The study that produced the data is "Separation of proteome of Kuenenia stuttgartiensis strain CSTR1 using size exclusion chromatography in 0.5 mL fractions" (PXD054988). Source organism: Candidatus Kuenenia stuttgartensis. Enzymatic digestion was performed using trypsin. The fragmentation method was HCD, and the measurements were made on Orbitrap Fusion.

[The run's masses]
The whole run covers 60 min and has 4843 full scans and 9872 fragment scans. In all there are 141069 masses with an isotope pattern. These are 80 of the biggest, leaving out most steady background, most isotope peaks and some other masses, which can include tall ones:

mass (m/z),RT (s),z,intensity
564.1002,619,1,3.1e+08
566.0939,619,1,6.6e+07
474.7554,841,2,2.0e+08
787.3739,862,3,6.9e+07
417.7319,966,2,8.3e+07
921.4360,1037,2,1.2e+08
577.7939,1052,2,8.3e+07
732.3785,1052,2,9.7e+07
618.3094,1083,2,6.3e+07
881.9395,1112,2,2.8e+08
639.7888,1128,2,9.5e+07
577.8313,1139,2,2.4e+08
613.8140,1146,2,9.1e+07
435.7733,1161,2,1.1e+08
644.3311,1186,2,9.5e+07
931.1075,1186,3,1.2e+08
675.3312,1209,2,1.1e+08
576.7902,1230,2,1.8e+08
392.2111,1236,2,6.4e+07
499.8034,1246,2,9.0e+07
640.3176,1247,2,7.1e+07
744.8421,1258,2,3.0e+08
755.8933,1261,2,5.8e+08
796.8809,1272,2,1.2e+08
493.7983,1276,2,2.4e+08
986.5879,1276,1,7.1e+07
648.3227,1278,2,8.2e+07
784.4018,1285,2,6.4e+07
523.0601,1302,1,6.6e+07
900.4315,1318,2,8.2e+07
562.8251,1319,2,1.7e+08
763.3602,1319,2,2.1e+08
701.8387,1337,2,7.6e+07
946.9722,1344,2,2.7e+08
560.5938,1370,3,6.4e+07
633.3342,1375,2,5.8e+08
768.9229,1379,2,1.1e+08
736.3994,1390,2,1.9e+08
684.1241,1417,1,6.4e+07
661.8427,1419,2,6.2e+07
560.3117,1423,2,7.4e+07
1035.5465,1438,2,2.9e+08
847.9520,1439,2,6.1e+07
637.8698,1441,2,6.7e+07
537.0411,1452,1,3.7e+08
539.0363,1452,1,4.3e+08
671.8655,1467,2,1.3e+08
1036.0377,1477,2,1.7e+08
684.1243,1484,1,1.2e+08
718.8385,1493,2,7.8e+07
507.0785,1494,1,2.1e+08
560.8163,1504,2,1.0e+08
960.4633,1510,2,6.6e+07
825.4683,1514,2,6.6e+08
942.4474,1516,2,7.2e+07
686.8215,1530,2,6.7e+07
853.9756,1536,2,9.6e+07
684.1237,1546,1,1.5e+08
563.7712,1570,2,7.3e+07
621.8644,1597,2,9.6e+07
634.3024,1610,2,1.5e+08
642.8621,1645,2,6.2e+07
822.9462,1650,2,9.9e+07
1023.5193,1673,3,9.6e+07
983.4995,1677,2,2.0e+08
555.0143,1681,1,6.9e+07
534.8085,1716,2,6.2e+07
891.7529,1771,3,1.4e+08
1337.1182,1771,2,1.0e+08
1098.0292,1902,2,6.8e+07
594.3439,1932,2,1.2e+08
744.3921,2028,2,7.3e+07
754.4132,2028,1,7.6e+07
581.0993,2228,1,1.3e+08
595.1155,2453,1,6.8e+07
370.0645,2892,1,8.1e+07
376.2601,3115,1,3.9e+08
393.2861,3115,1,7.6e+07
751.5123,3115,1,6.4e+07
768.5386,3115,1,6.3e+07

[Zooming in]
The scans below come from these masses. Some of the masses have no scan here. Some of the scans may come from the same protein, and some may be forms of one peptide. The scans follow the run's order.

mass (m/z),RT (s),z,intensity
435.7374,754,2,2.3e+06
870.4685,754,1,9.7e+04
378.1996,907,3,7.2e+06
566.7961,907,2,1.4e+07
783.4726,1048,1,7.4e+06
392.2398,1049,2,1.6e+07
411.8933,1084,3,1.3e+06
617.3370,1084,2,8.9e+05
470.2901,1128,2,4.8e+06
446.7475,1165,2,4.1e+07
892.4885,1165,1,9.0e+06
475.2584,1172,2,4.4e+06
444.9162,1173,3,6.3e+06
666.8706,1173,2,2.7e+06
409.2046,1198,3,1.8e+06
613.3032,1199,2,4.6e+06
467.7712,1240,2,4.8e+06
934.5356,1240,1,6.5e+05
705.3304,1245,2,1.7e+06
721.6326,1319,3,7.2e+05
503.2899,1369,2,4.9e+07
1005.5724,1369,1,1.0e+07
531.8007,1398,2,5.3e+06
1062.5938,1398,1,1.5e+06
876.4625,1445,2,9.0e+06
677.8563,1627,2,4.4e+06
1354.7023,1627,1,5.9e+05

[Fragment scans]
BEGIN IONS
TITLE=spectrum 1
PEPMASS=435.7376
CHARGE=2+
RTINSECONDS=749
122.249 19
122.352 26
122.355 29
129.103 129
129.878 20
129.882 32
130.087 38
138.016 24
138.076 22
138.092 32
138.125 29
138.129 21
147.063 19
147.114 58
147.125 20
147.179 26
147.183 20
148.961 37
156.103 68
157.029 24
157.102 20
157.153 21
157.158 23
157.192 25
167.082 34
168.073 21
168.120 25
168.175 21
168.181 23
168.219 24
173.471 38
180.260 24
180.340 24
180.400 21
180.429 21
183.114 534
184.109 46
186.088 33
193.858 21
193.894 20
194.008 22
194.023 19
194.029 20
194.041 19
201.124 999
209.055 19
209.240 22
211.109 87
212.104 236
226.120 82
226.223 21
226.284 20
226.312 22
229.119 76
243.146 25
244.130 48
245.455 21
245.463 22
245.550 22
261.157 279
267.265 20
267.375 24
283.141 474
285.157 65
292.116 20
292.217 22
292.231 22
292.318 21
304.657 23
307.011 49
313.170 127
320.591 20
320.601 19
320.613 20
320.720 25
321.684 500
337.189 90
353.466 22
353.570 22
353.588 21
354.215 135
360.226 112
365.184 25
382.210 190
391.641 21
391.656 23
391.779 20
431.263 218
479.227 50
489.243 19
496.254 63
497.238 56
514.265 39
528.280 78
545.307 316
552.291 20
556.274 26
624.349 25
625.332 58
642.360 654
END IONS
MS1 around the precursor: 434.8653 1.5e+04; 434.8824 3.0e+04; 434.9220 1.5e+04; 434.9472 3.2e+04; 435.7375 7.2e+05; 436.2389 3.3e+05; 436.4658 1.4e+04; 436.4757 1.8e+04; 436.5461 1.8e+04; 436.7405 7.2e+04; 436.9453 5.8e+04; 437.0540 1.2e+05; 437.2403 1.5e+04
ID: EVPNAVNK
Estimated confidence: 0.99
Protein: Small ribosomal subunit protein uS5 (rpsE, Q1Q159, Kuenenia stuttgartiensis)
Assignments: 129.103: y_1-H2O, 130.087: y_1-NH3, 147.114: y_1, 184.109: internal-PN-CO, 186.088: internal-NA, 201.124: a_2, 211.109: b_2-H2O, 212.104: internal-PN, 229.119: b_2, 243.146: y_2-H2O, 244.130: y_2-NH3, 261.157: y_2, 283.141: internal-PNA, 285.157: internal-NAV, 313.170: y_6-NH3²⁺, 321.684: y_6²⁺, 360.226: y_3, 382.210: internal-VPNA, 431.263: y_4, 496.254: internal-PNAVN, 528.280: y_5-NH3, 545.307: y_5, 625.332: y_6-NH3, 642.360: y_6

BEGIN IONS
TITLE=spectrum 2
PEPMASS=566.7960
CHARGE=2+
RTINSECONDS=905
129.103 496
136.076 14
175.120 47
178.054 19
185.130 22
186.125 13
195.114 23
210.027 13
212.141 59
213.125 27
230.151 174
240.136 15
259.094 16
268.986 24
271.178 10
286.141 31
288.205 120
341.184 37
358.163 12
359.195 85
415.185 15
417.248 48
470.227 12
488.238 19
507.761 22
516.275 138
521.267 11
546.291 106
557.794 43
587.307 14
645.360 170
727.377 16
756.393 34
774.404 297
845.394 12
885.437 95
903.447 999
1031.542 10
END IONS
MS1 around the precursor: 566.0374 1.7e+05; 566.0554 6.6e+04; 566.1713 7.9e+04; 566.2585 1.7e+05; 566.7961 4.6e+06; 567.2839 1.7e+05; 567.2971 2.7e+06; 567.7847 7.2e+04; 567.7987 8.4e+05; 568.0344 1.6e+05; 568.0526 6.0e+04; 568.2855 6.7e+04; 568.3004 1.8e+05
ID: TKEEVEELR
Estimated confidence: 0.99
Protein: Small ribosomal subunit protein uS5 (rpsE, Q1Q159, Kuenenia stuttgartiensis)
Assignments: 175.120: y_1, 212.141: b_2-H2O, 213.125: b_2-NH3, 230.151: b_2, 259.094: internal-EE, 271.178: y_2-NH3, 288.205: y_2, 341.184: b_3-H2O, 358.163: internal-EEV, 359.195: b_3, 417.248: y_3, 470.227: b_4-H2O, 488.238: b_4, 507.761: y_8-NH3²⁺, 516.275: y_8²⁺, 546.291: y_4, 557.794: precursor-H2O²⁺, 587.307: b_5, 645.360: y_5, 756.393: y_6-H2O, 774.404: y_6, 845.394: b_7, 885.437: y_7-H2O, 903.447: y_7, 1031.542: y_8

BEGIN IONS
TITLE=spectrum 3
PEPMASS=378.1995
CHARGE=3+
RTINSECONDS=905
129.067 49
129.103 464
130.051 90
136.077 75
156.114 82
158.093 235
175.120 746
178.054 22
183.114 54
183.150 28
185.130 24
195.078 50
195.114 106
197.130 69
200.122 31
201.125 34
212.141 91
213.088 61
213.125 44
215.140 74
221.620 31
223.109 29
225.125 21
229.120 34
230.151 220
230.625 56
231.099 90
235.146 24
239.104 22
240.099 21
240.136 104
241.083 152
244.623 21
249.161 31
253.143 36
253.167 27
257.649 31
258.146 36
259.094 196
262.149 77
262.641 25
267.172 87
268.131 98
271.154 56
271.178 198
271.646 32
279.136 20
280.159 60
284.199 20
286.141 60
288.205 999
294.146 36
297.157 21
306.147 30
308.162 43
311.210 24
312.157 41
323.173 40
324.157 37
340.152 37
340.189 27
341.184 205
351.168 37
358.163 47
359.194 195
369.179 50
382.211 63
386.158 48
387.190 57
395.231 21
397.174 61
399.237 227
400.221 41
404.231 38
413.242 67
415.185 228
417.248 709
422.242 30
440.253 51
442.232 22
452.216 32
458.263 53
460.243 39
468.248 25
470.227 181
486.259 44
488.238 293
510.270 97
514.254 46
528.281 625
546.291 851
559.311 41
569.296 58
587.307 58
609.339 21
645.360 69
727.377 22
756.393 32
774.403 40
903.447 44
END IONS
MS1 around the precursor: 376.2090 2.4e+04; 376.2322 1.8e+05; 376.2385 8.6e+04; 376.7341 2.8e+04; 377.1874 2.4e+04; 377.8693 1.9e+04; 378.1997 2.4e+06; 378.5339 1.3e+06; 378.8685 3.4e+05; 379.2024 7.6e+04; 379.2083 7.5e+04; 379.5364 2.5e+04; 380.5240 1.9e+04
Same neutral mass as scan 2, in a different charge state and at about the same time. Shared peaks include that scan's b_5, y_1, y_2, y_3, y_4, y_5, y_6 and y_7.
ID: TKEEVEELR
Estimated confidence: 0.99
Protein: Small ribosomal subunit protein uS5 (rpsE, Q1Q159, Kuenenia stuttgartiensis)
Assignments: 158.093: y_1-NH3, 175.120: y_1, 200.122: y_3-H2O²⁺, 201.125: internal-EV-CO, 212.141: b_2-H2O, 213.125: b_2-NH3, 229.120: internal-EV, 230.151: b_2, 231.099: internal-EE-CO, 240.136: internal-KE-H2O, 241.083: internal-EE-H2O, 244.623: b_4²⁺, 258.146: internal-KE, 259.094: internal-EE, 271.178: y_2-NH3, 288.205: y_2, 340.152: internal-EEV-H2O, 341.184: b_3-H2O, 358.163: internal-EEV, 359.194: b_3, 369.179: internal-KEE-H2O, 387.190: internal-KEE, 399.237: y_3-H2O, 400.221: y_3-NH3, 417.248: y_3, 460.243: a_4, 470.227: b_4-H2O, 486.259: internal-KEEV, 488.238: b_4, 528.281: y_4-H2O, 546.291: y_4, 559.311: a_5, 569.296: b_5-H2O, 587.307: b_5, 645.360: y_5, 756.393: y_6-H2O, 774.403: y_6, 903.447: y_7

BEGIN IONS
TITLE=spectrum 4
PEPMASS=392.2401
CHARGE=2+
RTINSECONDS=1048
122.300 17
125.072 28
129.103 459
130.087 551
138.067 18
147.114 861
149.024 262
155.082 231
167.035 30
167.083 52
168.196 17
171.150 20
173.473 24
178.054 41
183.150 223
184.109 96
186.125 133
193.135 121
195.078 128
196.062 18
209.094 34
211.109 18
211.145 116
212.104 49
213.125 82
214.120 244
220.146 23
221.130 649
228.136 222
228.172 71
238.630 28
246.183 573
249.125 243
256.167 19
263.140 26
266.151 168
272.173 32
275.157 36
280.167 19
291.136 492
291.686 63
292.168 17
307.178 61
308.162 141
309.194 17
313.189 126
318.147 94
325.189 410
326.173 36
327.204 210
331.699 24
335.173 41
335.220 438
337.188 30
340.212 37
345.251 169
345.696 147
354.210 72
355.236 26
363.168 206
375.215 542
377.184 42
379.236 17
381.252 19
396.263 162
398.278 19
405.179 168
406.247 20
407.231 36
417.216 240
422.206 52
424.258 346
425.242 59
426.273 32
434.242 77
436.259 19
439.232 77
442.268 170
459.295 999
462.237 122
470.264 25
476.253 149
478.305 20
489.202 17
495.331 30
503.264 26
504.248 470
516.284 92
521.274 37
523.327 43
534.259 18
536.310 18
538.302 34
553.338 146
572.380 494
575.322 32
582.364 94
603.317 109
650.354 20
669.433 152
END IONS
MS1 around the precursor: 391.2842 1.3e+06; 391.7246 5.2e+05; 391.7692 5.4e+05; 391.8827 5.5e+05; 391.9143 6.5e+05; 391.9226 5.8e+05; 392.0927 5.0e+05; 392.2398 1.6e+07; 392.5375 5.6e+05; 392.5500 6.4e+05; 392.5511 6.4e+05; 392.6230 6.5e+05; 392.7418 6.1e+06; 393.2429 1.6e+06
ID: NPLNVVK
Estimated confidence: 0.99
Protein: Small ribosomal subunit protein uS5 (rpsE, Q1Q159, Kuenenia stuttgartiensis)
Assignments: 129.103: y_1-H2O, 130.087: y_1-NH3, 147.114: y_1, 184.109: a_2, 195.078: b_2-NH3, 212.104: b_2, 228.172: y_2-H2O, 246.183: y_2, 307.178: b_3-H2O, 308.162: b_3-NH3, 313.189: internal-NVV, 325.189: b_3, 327.204: internal-LNV, 335.220: y_6²⁺, 345.251: y_3, 422.206: b_4-NH3, 424.258: internal-PLNV, 426.273: internal-LNVV, 439.232: b_4, 442.268: y_4-NH3, 459.295: y_4, 521.274: b_5-NH3, 523.327: internal-PLNVV, 538.302: b_5, 572.380: y_5, 669.433: y_6

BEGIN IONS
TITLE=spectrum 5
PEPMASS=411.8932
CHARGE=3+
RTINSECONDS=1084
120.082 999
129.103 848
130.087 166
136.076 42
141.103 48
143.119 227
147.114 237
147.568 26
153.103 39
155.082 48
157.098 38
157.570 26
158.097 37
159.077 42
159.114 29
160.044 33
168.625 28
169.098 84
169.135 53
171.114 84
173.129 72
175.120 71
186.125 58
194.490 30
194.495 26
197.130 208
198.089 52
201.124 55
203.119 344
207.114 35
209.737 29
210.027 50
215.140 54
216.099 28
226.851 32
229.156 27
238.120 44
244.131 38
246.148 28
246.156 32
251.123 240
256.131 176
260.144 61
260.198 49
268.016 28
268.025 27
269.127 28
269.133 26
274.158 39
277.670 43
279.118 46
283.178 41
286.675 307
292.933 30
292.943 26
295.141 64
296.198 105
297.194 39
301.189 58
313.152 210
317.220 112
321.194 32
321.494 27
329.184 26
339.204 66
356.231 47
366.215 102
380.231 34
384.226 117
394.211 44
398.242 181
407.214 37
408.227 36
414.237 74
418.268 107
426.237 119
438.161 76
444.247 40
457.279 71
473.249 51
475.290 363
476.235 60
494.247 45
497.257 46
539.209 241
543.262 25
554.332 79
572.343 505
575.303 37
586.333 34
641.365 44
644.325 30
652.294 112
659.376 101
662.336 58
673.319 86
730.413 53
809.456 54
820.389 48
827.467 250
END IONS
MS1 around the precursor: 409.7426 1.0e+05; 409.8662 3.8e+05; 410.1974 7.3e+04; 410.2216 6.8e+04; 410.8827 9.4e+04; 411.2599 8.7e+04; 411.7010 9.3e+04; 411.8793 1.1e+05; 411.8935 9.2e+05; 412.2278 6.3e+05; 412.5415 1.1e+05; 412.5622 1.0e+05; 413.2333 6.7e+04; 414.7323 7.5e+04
ID: FMKPASPGTGIK
Estimated confidence: 0.99
Protein: Small ribosomal subunit protein uS5 (rpsE, Q1Q159, Kuenenia stuttgartiensis)
Assignments: 120.082: imm F, 129.103: y_1-H2O, 130.087: y_1-NH3, 141.103: internal-PA-CO, 143.119: internal-GI-CO, 147.114: y_1, 155.082: internal-PG, 159.077: internal-AS, 159.114: y_3²⁺, 169.098: internal-PA, 171.114: internal-GI, 198.089: internal-GTG-H2O, 201.124: y_4-NH3²⁺, 216.099: internal-GTG, 238.120: internal-PAS-H2O, 251.123: a_2, 256.131: internal-PAS, 260.144: internal-MK, 260.198: y_2, 277.670: y_6-H2O²⁺, 279.118: b_2, 286.675: y_6²⁺, 297.194: internal-KPA, 313.152: internal-ASPG, 317.220: y_3, 329.184: internal-GTGI, 384.226: internal-KPAS, 407.214: b_3, 414.237: y_9²⁺, 418.268: y_4, 426.237: internal-PGTGI, 457.279: y_5-H2O, 475.290: y_5, 554.332: y_6-H2O, 572.343: y_6, 575.303: b_5, 641.365: y_7-H2O, 644.325: b_6-H2O, 659.376: y_7, 662.336: b_6, 730.413: y_8, 809.456: y_9-H2O, 827.467: y_9

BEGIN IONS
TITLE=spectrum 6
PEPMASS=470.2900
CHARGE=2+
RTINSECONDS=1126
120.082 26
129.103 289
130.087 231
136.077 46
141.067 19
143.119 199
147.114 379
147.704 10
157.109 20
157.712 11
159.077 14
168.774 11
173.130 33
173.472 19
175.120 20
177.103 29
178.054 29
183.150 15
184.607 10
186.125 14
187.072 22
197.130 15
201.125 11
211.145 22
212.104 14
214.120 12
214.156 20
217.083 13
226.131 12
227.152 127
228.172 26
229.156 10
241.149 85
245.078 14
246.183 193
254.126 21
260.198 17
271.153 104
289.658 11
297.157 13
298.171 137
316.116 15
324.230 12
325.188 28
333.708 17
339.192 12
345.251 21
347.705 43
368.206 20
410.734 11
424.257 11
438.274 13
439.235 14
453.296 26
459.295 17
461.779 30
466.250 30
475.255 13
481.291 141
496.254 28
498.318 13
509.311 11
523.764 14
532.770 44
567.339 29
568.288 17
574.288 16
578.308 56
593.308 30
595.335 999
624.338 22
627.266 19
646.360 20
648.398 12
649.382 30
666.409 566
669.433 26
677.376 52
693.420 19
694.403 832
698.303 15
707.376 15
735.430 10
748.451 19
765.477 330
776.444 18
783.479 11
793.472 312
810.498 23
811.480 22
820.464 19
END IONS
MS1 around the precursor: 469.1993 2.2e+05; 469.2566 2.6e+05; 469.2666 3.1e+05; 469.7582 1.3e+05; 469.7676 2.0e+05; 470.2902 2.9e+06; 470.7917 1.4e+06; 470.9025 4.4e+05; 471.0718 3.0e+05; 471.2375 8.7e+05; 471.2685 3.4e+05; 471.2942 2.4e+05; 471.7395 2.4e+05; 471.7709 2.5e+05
Relative to scan 4, this peptide measures about 156.10 Da heavier. The peaks in common include that scan's y_1, y_2, y_3, y_4 and y_6. Shifted by that mass: that scan's b_2 to 368.206 (b_3 here), b_3 to 481.291 (b_4 here), b_4 to 595.335 (b_5 here), b_5 to 694.403 (b_6 here).
ID: RNPLNVVK
Estimated confidence: 0.99
Protein: Small ribosomal subunit protein uS5 (rpsE, Q1Q159, Kuenenia stuttgartiensis)
Assignments: 129.103: y_1-H2O, 130.087: y_1-NH3, 147.114: y_1, 183.150: internal-PL-CO, 186.125: internal-NV-CO, 211.145: internal-PL, 212.104: internal-NP, 214.120: internal-NV, 228.172: y_2-H2O, 229.156: y_2-NH3, 241.149: b_4²⁺, 246.183: y_2, 254.126: b_2-NH3, 271.153: b_2, 289.658: b_5-NH3²⁺, 298.171: b_5²⁺, 325.188: internal-NPL, 339.192: b_6-NH3²⁺, 345.251: y_3, 347.705: b_6²⁺, 368.206: b_3, 424.257: internal-PLNV, 439.235: internal-NPLN, 453.296: a_4, 459.295: y_4, 461.779: precursor-NH3²⁺, 481.291: b_4, 567.339: a_5, 578.308: b_5-NH3, 595.335: b_5, 666.409: a_6, 669.433: y_6, 677.376: b_6-NH3, 694.403: b_6, 765.477: a_7, 776.444: b_7-NH3, 783.479: y_7, 793.472: b_7

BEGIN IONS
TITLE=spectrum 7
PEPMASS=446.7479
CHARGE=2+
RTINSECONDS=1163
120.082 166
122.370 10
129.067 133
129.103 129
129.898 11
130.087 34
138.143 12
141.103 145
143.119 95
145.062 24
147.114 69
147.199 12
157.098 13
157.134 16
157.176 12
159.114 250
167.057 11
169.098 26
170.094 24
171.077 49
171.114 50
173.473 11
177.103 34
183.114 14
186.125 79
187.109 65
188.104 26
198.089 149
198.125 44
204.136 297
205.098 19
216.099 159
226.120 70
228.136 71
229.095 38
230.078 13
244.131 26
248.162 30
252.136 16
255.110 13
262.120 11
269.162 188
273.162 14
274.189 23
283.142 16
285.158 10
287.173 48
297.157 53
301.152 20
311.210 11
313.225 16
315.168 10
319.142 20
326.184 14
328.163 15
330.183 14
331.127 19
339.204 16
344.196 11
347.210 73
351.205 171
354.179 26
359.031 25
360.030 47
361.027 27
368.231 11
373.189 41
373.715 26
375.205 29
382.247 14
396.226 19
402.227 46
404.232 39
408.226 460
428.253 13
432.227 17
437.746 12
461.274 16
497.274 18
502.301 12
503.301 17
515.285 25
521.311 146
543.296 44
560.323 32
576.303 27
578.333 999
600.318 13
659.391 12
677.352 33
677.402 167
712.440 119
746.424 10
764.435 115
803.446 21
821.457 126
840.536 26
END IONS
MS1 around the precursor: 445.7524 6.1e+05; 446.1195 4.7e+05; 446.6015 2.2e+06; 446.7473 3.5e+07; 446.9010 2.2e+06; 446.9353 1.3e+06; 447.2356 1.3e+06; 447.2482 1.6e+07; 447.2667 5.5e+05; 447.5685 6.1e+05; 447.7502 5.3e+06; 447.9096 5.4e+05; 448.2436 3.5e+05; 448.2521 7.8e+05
ID: AGSVGIGFGK
Estimated confidence: 0.99
Protein: Small ribosomal subunit protein uS5 (rpsE, Q1Q159, Kuenenia stuttgartiensis)
Assignments: 120.082: imm F, 129.067: b_2, 129.103: y_1-H2O, 130.087: y_1-NH3, 143.119: internal-GI-CO, 145.062: internal-GS, 147.114: y_1, 157.098: internal-VG, 171.114: internal-GI, 177.103: internal-GF-CO, 186.125: y_2-H2O, 187.109: y_2-NH3, 188.104: a_3, 198.089: b_3-H2O, 204.136: y_2, 205.098: internal-GF, 216.099: b_3, 226.120: internal-GSV-H2O, 228.136: internal-GIG, 244.131: internal-GSV, 262.120: internal-GFG, 287.173: a_4, 297.157: b_4-H2O, 301.152: internal-GSVG, 315.168: b_4, 339.204: y_7²⁺, 351.205: y_3, 354.179: b_5-H2O, 373.715: y_8-H2O²⁺, 375.205: internal-GIGF, 402.227: y_9-H2O²⁺, 408.226: y_4, 437.746: precursor-H2O²⁺, 521.311: y_5, 578.333: y_6, 677.402: y_7, 746.424: y_8-H2O, 764.435: y_8, 803.446: y_9-H2O, 821.457: y_9

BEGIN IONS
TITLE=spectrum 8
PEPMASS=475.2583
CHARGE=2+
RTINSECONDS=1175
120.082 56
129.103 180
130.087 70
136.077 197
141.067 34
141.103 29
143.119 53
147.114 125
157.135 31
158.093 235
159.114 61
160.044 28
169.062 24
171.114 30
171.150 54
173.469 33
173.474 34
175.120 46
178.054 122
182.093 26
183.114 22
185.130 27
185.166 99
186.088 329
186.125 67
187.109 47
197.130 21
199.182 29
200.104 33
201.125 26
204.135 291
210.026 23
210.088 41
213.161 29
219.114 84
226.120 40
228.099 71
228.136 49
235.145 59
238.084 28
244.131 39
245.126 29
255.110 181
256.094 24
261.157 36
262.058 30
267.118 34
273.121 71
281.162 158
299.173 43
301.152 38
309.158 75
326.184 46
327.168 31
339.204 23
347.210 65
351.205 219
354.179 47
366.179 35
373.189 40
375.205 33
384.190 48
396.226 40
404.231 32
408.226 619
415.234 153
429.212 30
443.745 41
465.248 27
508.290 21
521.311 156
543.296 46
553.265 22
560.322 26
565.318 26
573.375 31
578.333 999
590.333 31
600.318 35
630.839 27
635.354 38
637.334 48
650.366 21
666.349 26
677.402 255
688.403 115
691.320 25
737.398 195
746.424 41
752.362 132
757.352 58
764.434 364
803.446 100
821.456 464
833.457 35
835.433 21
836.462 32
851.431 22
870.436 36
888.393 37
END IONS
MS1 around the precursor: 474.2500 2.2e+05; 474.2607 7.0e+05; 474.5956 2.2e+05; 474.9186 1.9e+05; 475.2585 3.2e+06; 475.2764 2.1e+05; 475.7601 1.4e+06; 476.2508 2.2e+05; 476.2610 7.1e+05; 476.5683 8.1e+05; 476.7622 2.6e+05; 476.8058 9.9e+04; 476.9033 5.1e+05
Relative to scan 7, the neutral mass is about 57.02 Da heavier. Recurring here: scan 7's y_3, y_4, y_5, y_6, y_7, y_7²⁺, y_8 and y_9. Moved by the same mass: scan 7's b_2 to 186.088, b_3 to 273.121.
ID: (+57.02)-AGSVGIGFGK
Estimated confidence: 0.80
Protein: Small ribosomal subunit protein uS5 (rpsE, Q1Q159, Kuenenia stuttgartiensis), if the peptide is right
Assignments: 120.082: imm F, 129.103: y_1-H2O, 130.087: y_1-NH3, 143.119: internal-GI-CO, 147.114: y_1, 158.093: a_2, 171.114: internal-GI, 186.088: b_2, 186.125: y_2-H2O, 187.109: y_2-NH3, 204.135: y_2, 226.120: internal-GSV-H2O, 228.136: internal-GIG, 244.131: internal-GSV, 245.126: a_3, 255.110: b_3-H2O, 261.157: y_5²⁺, 273.121: b_3, 301.152: internal-GSVG, 339.204: y_7²⁺, 351.205: y_3, 354.179: b_4-H2O, 375.205: internal-GIGF, 408.226: y_4, 429.212: b_5, 521.311: y_5, 578.333: y_6, 677.402: y_7, 746.424: y_8-H2O, 764.434: y_8, 803.446: y_9-H2O, 821.456: y_9

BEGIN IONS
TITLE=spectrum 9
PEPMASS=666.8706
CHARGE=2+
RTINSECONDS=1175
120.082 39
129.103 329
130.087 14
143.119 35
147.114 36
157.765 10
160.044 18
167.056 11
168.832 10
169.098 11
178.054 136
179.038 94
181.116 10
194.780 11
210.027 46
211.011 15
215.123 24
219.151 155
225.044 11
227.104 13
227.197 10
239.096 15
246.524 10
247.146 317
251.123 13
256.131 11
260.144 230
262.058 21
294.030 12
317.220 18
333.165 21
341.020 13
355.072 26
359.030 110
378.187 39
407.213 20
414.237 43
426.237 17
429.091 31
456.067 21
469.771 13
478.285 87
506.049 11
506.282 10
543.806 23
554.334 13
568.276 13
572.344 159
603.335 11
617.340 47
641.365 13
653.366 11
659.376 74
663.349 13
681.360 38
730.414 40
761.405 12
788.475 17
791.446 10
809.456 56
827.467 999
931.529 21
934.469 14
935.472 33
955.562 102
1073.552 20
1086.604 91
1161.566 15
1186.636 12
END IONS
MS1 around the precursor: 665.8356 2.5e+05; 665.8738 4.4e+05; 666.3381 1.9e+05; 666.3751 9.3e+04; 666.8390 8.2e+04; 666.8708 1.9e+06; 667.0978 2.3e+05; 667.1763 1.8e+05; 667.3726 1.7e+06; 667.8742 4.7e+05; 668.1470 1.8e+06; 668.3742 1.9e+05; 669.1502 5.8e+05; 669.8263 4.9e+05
Relative to scan 5, this peptide measures about 99.07 Da heavier. Recurring here: that scan's y_1, y_3, y_6, y_7, y_8, y_9 and y_9²⁺. Shifted by that mass: scan 5's b_2 to 378.187 (b_3 here), b_3 to 506.282 (b_4 here), b_6 to 761.405 (b_7 here).
ID: VFMKPASPGTGIK
Estimated confidence: 0.99
Protein: Small ribosomal subunit protein uS5 (rpsE, Q1Q159, Kuenenia stuttgartiensis)
Assignments: 120.082: imm F, 129.103: y_1-H2O, 130.087: y_1-NH3, 147.114: y_1, 169.098: internal-PA, 219.151: a_2, 247.146: b_2, 256.131: internal-PAS, 260.144: internal-MK, 317.220: y_3, 378.187: b_3, 407.213: internal-FMK, 414.237: y_9²⁺, 426.237: internal-PGTGI, 469.771: y_10-NH3²⁺, 478.285: y_10²⁺, 506.282: b_4, 543.806: y_11²⁺, 554.334: y_6-H2O, 572.344: y_6, 603.335: b_5, 617.340: y_12²⁺, 641.365: y_7-H2O, 659.376: y_7, 730.414: y_8, 761.405: b_7, 809.456: y_9-H2O, 827.467: y_9, 955.562: y_10, 1073.552: b_11, 1086.604: y_11, 1186.636: b_12

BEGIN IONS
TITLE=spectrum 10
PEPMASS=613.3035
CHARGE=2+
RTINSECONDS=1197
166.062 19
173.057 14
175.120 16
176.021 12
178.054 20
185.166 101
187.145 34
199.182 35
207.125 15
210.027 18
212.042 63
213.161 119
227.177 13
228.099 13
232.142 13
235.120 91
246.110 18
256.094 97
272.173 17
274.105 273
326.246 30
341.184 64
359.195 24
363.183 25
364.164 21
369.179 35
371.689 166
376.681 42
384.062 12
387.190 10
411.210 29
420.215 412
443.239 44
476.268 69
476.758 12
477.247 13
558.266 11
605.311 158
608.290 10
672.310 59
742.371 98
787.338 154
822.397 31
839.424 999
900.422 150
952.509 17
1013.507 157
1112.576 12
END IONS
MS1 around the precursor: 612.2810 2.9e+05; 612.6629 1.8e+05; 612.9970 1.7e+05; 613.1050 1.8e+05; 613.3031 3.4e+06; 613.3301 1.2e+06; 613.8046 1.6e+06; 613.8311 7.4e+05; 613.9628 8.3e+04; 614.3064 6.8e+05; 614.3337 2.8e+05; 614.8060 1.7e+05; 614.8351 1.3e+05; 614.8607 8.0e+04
ID: GDTIPHEIMGR
Estimated confidence: 0.99
Protein: Small ribosomal subunit protein uS5 (rpsE, Q1Q159, Kuenenia stuttgartiensis)
Assignments: 173.057: b_2, 175.120: y_1, 207.125: internal-PH-CO, 232.142: y_2, 235.120: internal-PH, 246.110: a_3, 256.094: b_3-H2O, 274.105: b_3, 359.195: a_4, 363.183: y_3, 364.164: internal-PHE, 369.179: b_4-H2O, 371.689: y_6²⁺, 387.190: b_4, 411.210: y_7-H2O²⁺, 420.215: y_7²⁺, 476.268: y_4, 476.758: y_8²⁺, 477.247: internal-IPHE, 605.311: y_5, 608.290: internal-PHEIM, 742.371: y_6, 822.397: y_7-NH3, 839.424: y_7, 952.509: y_8

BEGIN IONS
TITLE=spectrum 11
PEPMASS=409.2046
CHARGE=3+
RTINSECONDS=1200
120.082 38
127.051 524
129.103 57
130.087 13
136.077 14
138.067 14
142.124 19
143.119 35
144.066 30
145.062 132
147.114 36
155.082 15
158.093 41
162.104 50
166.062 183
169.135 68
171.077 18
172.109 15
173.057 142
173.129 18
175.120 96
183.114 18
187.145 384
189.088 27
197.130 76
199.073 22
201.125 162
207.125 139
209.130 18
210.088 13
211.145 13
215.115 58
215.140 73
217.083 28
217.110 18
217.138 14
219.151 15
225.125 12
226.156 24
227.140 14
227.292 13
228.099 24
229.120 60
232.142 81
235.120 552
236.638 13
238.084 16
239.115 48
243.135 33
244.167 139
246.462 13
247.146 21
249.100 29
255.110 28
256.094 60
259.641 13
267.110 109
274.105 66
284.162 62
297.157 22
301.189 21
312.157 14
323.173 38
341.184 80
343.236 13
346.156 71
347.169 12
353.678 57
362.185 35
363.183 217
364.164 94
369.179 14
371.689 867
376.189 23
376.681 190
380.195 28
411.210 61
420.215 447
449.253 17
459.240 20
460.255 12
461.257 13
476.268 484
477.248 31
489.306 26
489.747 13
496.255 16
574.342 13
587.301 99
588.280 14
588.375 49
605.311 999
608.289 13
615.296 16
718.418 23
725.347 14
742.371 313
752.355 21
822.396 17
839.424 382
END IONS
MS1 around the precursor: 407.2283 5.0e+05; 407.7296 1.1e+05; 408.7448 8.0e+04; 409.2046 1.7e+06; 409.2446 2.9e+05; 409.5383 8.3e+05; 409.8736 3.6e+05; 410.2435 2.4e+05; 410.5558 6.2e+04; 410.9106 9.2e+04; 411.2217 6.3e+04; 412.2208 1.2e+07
Same neutral mass as scan 10, at another charge and at about the same time. The peaks in common include scan 10's y_2, y_3, y_4, y_5, y_6, y_6²⁺, y_7 and y_7²⁺.
ID: GDTIPHEIMGR
Estimated confidence: 0.99
Protein: Small ribosomal subunit protein uS5 (rpsE, Q1Q159, Kuenenia stuttgartiensis)
Assignments: 145.062: a_2, 158.093: y_1-NH3, 173.057: b_2, 175.120: y_1, 187.145: internal-TI-CO, 189.088: internal-DT-CO, 197.130: internal-TI-H2O, 199.073: internal-DT-H2O, 207.125: internal-PH-CO, 211.145: internal-IP, 215.115: y_2-NH3, 215.140: internal-TI, 217.083: internal-DT, 225.125: internal-EI-H2O, 232.142: y_2, 235.120: internal-PH, 239.115: internal-HE-CO, 243.135: internal-EI, 249.100: internal-HE-H2O, 256.094: b_3-H2O, 267.110: internal-HE, 274.105: b_3, 346.156: y_3-NH3, 362.185: internal-HEI-H2O, 363.183: y_3, 364.164: internal-PHE, 369.179: b_4-H2O, 371.689: y_6²⁺, 380.195: internal-HEI, 411.210: y_7-H2O²⁺, 420.215: y_7²⁺, 449.253: internal-TIPH, 459.240: y_4-NH3, 476.268: y_4, 477.248: internal-IPHE, 587.301: y_5-H2O, 588.280: y_5-NH3, 605.311: y_5, 608.289: internal-PHEIM, 725.347: y_6-NH3, 742.371: y_6, 822.396: y_7-NH3, 839.424: y_7

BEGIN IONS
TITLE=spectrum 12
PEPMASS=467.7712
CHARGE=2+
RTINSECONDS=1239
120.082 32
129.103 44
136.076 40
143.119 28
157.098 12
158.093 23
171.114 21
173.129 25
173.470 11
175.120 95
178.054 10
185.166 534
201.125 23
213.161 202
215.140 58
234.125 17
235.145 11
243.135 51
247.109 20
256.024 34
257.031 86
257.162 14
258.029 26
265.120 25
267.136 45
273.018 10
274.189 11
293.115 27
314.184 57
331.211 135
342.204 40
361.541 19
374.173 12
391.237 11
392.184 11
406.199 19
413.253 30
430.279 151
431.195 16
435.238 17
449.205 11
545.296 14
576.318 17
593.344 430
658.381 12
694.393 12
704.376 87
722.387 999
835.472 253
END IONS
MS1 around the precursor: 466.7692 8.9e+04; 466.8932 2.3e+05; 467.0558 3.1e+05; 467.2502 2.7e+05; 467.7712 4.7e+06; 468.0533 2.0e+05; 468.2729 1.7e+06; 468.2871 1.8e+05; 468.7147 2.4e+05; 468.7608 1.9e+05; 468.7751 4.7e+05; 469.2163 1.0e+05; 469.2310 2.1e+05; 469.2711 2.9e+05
ID: VLEYVGVR
Estimated confidence: 0.99
Protein: Small ribosomal subunit protein uS5 (rpsE, Q1Q159, Kuenenia stuttgartiensis)
Assignments: 129.103: internal-VG-CO, 136.076: imm Y, 157.098: internal-VG, 158.093: y_1-NH3, 175.120: y_1, 185.166: a_2, 213.161: b_2, 215.140: internal-LE-CO, 243.135: internal-LE, 257.162: y_2-NH3, 265.120: internal-EY-CO, 274.189: y_2, 293.115: internal-EY, 314.184: y_3-NH3, 331.211: y_3, 342.204: b_3, 374.173: internal-EYV-H2O, 392.184: internal-EYV, 406.199: internal-LEY, 413.253: y_4-NH3, 430.279: y_4, 449.205: internal-EYVG, 576.318: y_5-NH3, 593.344: y_5, 704.376: y_6-H2O, 722.387: y_6, 835.472: y_7

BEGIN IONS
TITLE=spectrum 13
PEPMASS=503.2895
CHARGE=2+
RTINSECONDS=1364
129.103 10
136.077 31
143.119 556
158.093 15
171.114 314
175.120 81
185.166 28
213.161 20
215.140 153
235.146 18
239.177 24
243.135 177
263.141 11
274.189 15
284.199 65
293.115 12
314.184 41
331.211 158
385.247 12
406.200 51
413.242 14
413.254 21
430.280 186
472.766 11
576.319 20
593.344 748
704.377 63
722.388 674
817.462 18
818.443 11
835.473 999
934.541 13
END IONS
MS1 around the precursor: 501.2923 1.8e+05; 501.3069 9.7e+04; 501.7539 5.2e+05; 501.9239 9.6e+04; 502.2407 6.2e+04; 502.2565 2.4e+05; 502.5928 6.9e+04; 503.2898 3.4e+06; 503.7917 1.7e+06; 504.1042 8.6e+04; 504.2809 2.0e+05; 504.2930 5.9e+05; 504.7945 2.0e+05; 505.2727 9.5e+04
Relative to scan 12, this peptide measures about 71.04 Da heavier. The peaks in common include scan 12's y_1, y_2, y_3, y_4, y_5, y_6 and y_7. Moved by the same mass: scan 12's b_2 to 284.199 (b_3 here), b_3 to 413.242 (b_4 here).
ID: AVLEYVGVR
Estimated confidence: 0.99
Protein: Small ribosomal subunit protein uS5 (rpsE, Q1Q159, Kuenenia stuttgartiensis)
Assignments: 136.077: imm Y, 143.119: a_2, 158.093: y_1-NH3, 171.114: b_2, 175.120: y_1, 185.166: internal-VL-CO, 213.161: internal-VL, 215.140: internal-LE-CO, 235.146: internal-YV-CO, 243.135: internal-LE, 263.141: internal-YV, 274.189: y_2, 284.199: b_3, 293.115: internal-EY, 314.184: y_3-NH3, 331.211: y_3, 385.247: a_4, 406.200: internal-LEY, 413.242: b_4, 413.254: y_4-NH3, 430.280: y_4, 576.319: y_5-NH3, 593.344: y_5, 704.377: y_6-H2O, 722.388: y_6, 817.462: y_7-H2O, 818.443: y_7-NH3, 835.473: y_7, 934.541: y_8

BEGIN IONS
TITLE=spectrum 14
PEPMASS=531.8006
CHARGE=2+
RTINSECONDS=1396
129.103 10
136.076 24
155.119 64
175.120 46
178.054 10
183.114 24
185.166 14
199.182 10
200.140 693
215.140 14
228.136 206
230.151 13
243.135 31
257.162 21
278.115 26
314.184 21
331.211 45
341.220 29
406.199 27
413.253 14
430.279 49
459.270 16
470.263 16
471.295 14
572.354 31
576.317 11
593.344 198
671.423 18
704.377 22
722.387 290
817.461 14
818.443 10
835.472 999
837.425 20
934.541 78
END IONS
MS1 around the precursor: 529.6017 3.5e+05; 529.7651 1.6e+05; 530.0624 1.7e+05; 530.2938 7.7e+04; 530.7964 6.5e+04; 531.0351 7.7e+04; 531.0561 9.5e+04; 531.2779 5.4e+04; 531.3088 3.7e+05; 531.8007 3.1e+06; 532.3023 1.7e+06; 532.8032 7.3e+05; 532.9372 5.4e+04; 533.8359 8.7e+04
Relative to scan 13, this peptide measures about 57.02 Da heavier. Recurring here: that scan's y_1, y_3, y_4, y_5, y_6, y_7 and y_8. Moved by the same mass: scan 13's b_2 to 228.136, b_3 to 341.220, b_4 to 470.263.
ID: (+57.02)-AVLEYVGVR
Estimated confidence: 0.85
Protein: Small ribosomal subunit protein uS5 (rpsE, Q1Q159, Kuenenia stuttgartiensis)
Assignments: 136.076: imm Y, 175.120: y_1, 200.140: a_2, 215.140: internal-LE-CO, 228.136: b_2, 243.135: internal-LE, 257.162: y_2-NH3, 314.184: y_3-NH3, 331.211: y_3, 341.220: b_3, 406.199: internal-LEY, 413.253: y_4-NH3, 430.279: y_4, 470.263: b_4, 576.317: y_5-NH3, 593.344: y_5, 704.377: y_6-H2O, 722.387: y_6, 817.461: y_7-H2O, 818.443: y_7-NH3, 835.472: y_7, 934.541: y_8

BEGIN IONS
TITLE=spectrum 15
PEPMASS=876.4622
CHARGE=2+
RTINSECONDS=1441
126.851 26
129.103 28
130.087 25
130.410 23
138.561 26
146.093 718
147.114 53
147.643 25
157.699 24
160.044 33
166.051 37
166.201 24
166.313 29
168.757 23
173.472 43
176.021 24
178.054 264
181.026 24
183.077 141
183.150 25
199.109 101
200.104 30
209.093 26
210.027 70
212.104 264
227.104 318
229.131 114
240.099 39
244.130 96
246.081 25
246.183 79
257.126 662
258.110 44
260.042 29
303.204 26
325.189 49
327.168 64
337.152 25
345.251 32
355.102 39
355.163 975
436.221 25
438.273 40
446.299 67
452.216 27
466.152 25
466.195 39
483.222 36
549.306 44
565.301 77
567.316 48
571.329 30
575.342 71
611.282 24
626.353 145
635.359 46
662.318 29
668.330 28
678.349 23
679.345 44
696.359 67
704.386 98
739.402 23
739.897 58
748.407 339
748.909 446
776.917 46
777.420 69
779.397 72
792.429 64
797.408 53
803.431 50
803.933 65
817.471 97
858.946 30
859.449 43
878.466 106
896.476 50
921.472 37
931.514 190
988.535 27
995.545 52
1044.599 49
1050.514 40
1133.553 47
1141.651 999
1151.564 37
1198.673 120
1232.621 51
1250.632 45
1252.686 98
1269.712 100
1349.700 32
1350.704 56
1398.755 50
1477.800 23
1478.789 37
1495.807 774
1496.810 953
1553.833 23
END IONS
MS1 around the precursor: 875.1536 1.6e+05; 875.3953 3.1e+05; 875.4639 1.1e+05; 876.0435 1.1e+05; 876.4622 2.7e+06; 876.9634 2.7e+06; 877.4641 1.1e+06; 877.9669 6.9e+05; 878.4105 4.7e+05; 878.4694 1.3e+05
ID: (+57.02)-AQPEQPINLEETVVK
Estimated confidence: 0.40
Protein: Small ribosomal subunit protein uS5 (rpsE, Q1Q159, Kuenenia stuttgartiensis), if the peptide is right
Assignments: 129.103: y_1-H2O, 130.087: y_1-NH3, 147.114: y_1, 199.109: internal-PE-CO, 209.093: internal-PE-H2O, 227.104: internal-PE, 229.131: a_2, 240.099: b_2-NH3, 246.183: y_2, 257.126: b_2, 258.110: internal-EQ, 325.189: internal-PIN, 337.152: b_3-NH3, 345.251: y_3, 355.163: internal-QPE, 438.273: internal-PINL, 446.299: y_4, 452.216: internal-PEQP, 466.195: b_4-NH3, 483.222: b_4, 565.301: internal-PEQPI, 567.316: internal-PINLE, 571.329: y_10²⁺, 575.342: y_5, 611.282: b_5, 626.353: y_11-H2O²⁺, 635.359: y_11²⁺, 679.345: internal-PEQPIN, 696.359: internal-PINLEE, 704.386: y_6, 739.402: y_13-H2O²⁺, 739.897: y_13-NH3²⁺, 748.407: y_13²⁺, 748.909: y_13²⁺ M+1, 803.431: y_14-H2O²⁺, 803.933: y_14-H2O²⁺ M+1, 817.471: y_7, 931.514: y_8, 1044.599: y_9, 1141.651: y_10, 1252.686: y_11-NH3, 1269.712: y_11, 1398.755: y_12, 1477.800: y_13-H2O, 1478.789: y_13-NH3, 1495.807: y_13, 1496.810: y_13 M+1

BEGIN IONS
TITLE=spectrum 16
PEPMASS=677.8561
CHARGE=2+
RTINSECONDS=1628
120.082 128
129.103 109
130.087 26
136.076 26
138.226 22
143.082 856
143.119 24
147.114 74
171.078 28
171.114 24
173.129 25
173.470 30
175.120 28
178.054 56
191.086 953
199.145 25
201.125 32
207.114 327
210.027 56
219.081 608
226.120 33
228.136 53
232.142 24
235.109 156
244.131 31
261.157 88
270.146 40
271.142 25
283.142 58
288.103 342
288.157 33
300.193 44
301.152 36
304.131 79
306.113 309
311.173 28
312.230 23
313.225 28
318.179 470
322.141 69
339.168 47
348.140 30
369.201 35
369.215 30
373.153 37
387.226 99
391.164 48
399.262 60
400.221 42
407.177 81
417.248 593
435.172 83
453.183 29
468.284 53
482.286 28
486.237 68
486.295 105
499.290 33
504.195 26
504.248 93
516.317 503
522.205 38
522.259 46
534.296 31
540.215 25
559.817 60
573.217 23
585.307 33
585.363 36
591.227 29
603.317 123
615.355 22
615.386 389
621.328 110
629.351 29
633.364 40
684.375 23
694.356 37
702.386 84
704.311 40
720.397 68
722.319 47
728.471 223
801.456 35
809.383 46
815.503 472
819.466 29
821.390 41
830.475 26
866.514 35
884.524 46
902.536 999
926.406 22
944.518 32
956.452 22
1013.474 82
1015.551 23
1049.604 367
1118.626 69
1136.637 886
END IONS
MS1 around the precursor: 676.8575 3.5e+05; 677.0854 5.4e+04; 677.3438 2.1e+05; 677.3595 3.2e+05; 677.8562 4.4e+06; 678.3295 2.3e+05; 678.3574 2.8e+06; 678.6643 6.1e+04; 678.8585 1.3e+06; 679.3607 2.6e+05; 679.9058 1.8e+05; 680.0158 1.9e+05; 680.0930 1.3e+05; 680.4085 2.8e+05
ID: SMSFSSLVVVGNK
Estimated confidence: 0.99
Protein: Small ribosomal subunit protein uS5 (rpsE, Q1Q159, Kuenenia stuttgartiensis)
Assignments: 120.082: imm F, 129.103: y_1-H2O, 130.087: y_1-NH3, 147.114: y_1, 173.129: internal-SL-CO, 191.086: a_2, 199.145: internal-VV, 201.125: internal-SL, 207.114: internal-SF-CO, 219.081: b_2, 235.109: internal-SF, 244.131: y_2-NH3, 261.157: y_2, 270.146: internal-SSL-H2O, 271.142: internal-VGN, 288.103: b_3-H2O, 288.157: internal-SSL, 300.193: internal-SLV, 301.152: y_3-NH3, 304.131: internal-SFS-H2O, 306.113: b_3, 312.230: internal-LVV, 318.179: y_3, 322.141: internal-SFS, 387.226: internal-SSLV, 399.262: internal-SLVV, 400.221: y_4-NH3, 417.248: y_4, 435.172: b_4-H2O, 453.183: b_4, 499.290: y_5-NH3, 516.317: y_5, 522.205: b_5-H2O, 540.215: b_5, 559.817: y_11-H2O²⁺, 615.386: y_6, 722.319: b_7-H2O, 728.471: y_7, 815.503: y_8, 821.390: b_8-H2O, 884.524: y_9-H2O, 902.536: y_9, 1049.604: y_10, 1118.626: y_11-H2O, 1136.637: y_11

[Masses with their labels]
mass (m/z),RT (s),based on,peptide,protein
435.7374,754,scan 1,EVPNAVNK,rpsE
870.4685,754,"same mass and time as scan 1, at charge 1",EVPNAVNK,rpsE
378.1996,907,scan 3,TKEEVEELR,rpsE
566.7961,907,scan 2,TKEEVEELR,rpsE
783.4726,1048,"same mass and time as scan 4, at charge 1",NPLNVVK,rpsE
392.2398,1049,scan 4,NPLNVVK,rpsE
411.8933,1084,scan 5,FMKPASPGTGIK,rpsE
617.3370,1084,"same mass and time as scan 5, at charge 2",FMKPASPGTGIK,rpsE
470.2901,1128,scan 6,RNPLNVVK,rpsE
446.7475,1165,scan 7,AGSVGIGFGK,rpsE
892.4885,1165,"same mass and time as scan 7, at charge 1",AGSVGIGFGK,rpsE
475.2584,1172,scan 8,(+57.02)-AGSVGIGFGK (uncertain),"rpsE, if the peptide is right"
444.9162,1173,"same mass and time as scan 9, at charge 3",VFMKPASPGTGIK,rpsE
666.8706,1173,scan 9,VFMKPASPGTGIK,rpsE
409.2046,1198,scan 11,GDTIPHEIMGR,rpsE
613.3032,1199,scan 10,GDTIPHEIMGR,rpsE
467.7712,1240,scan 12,VLEYVGVR,rpsE
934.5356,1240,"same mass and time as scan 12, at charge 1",VLEYVGVR,rpsE
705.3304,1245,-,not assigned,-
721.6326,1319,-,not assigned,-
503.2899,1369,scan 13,AVLEYVGVR,rpsE
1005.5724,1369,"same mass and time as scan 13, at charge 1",AVLEYVGVR,rpsE
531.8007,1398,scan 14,(+57.02)-AVLEYVGVR,rpsE
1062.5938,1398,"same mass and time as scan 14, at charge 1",(+57.02)-AVLEYVGVR,rpsE
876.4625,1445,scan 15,(+57.02)-AQPEQPINLEETVVK (only a guess),"rpsE, if the peptide is right"
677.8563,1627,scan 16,SMSFSSLVVVGNK,rpsE
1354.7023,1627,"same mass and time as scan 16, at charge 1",SMSFSSLVVVGNK,rpsE

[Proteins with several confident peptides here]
- Scans 1, 2, 3, 4, 5, 6, 7, 9, 10, 11, 12, 13, 14 and 16: 11 peptides of Small ribosomal subunit protein uS5 (rpsE, Q1Q159, Kuenenia stuttgartiensis). These scans cover residues 29-51, 54-61, 77-87, 93-105, 112-120, 130-137 and 148-156 of its 161 residues. Scans 8 and 15 may belong here too.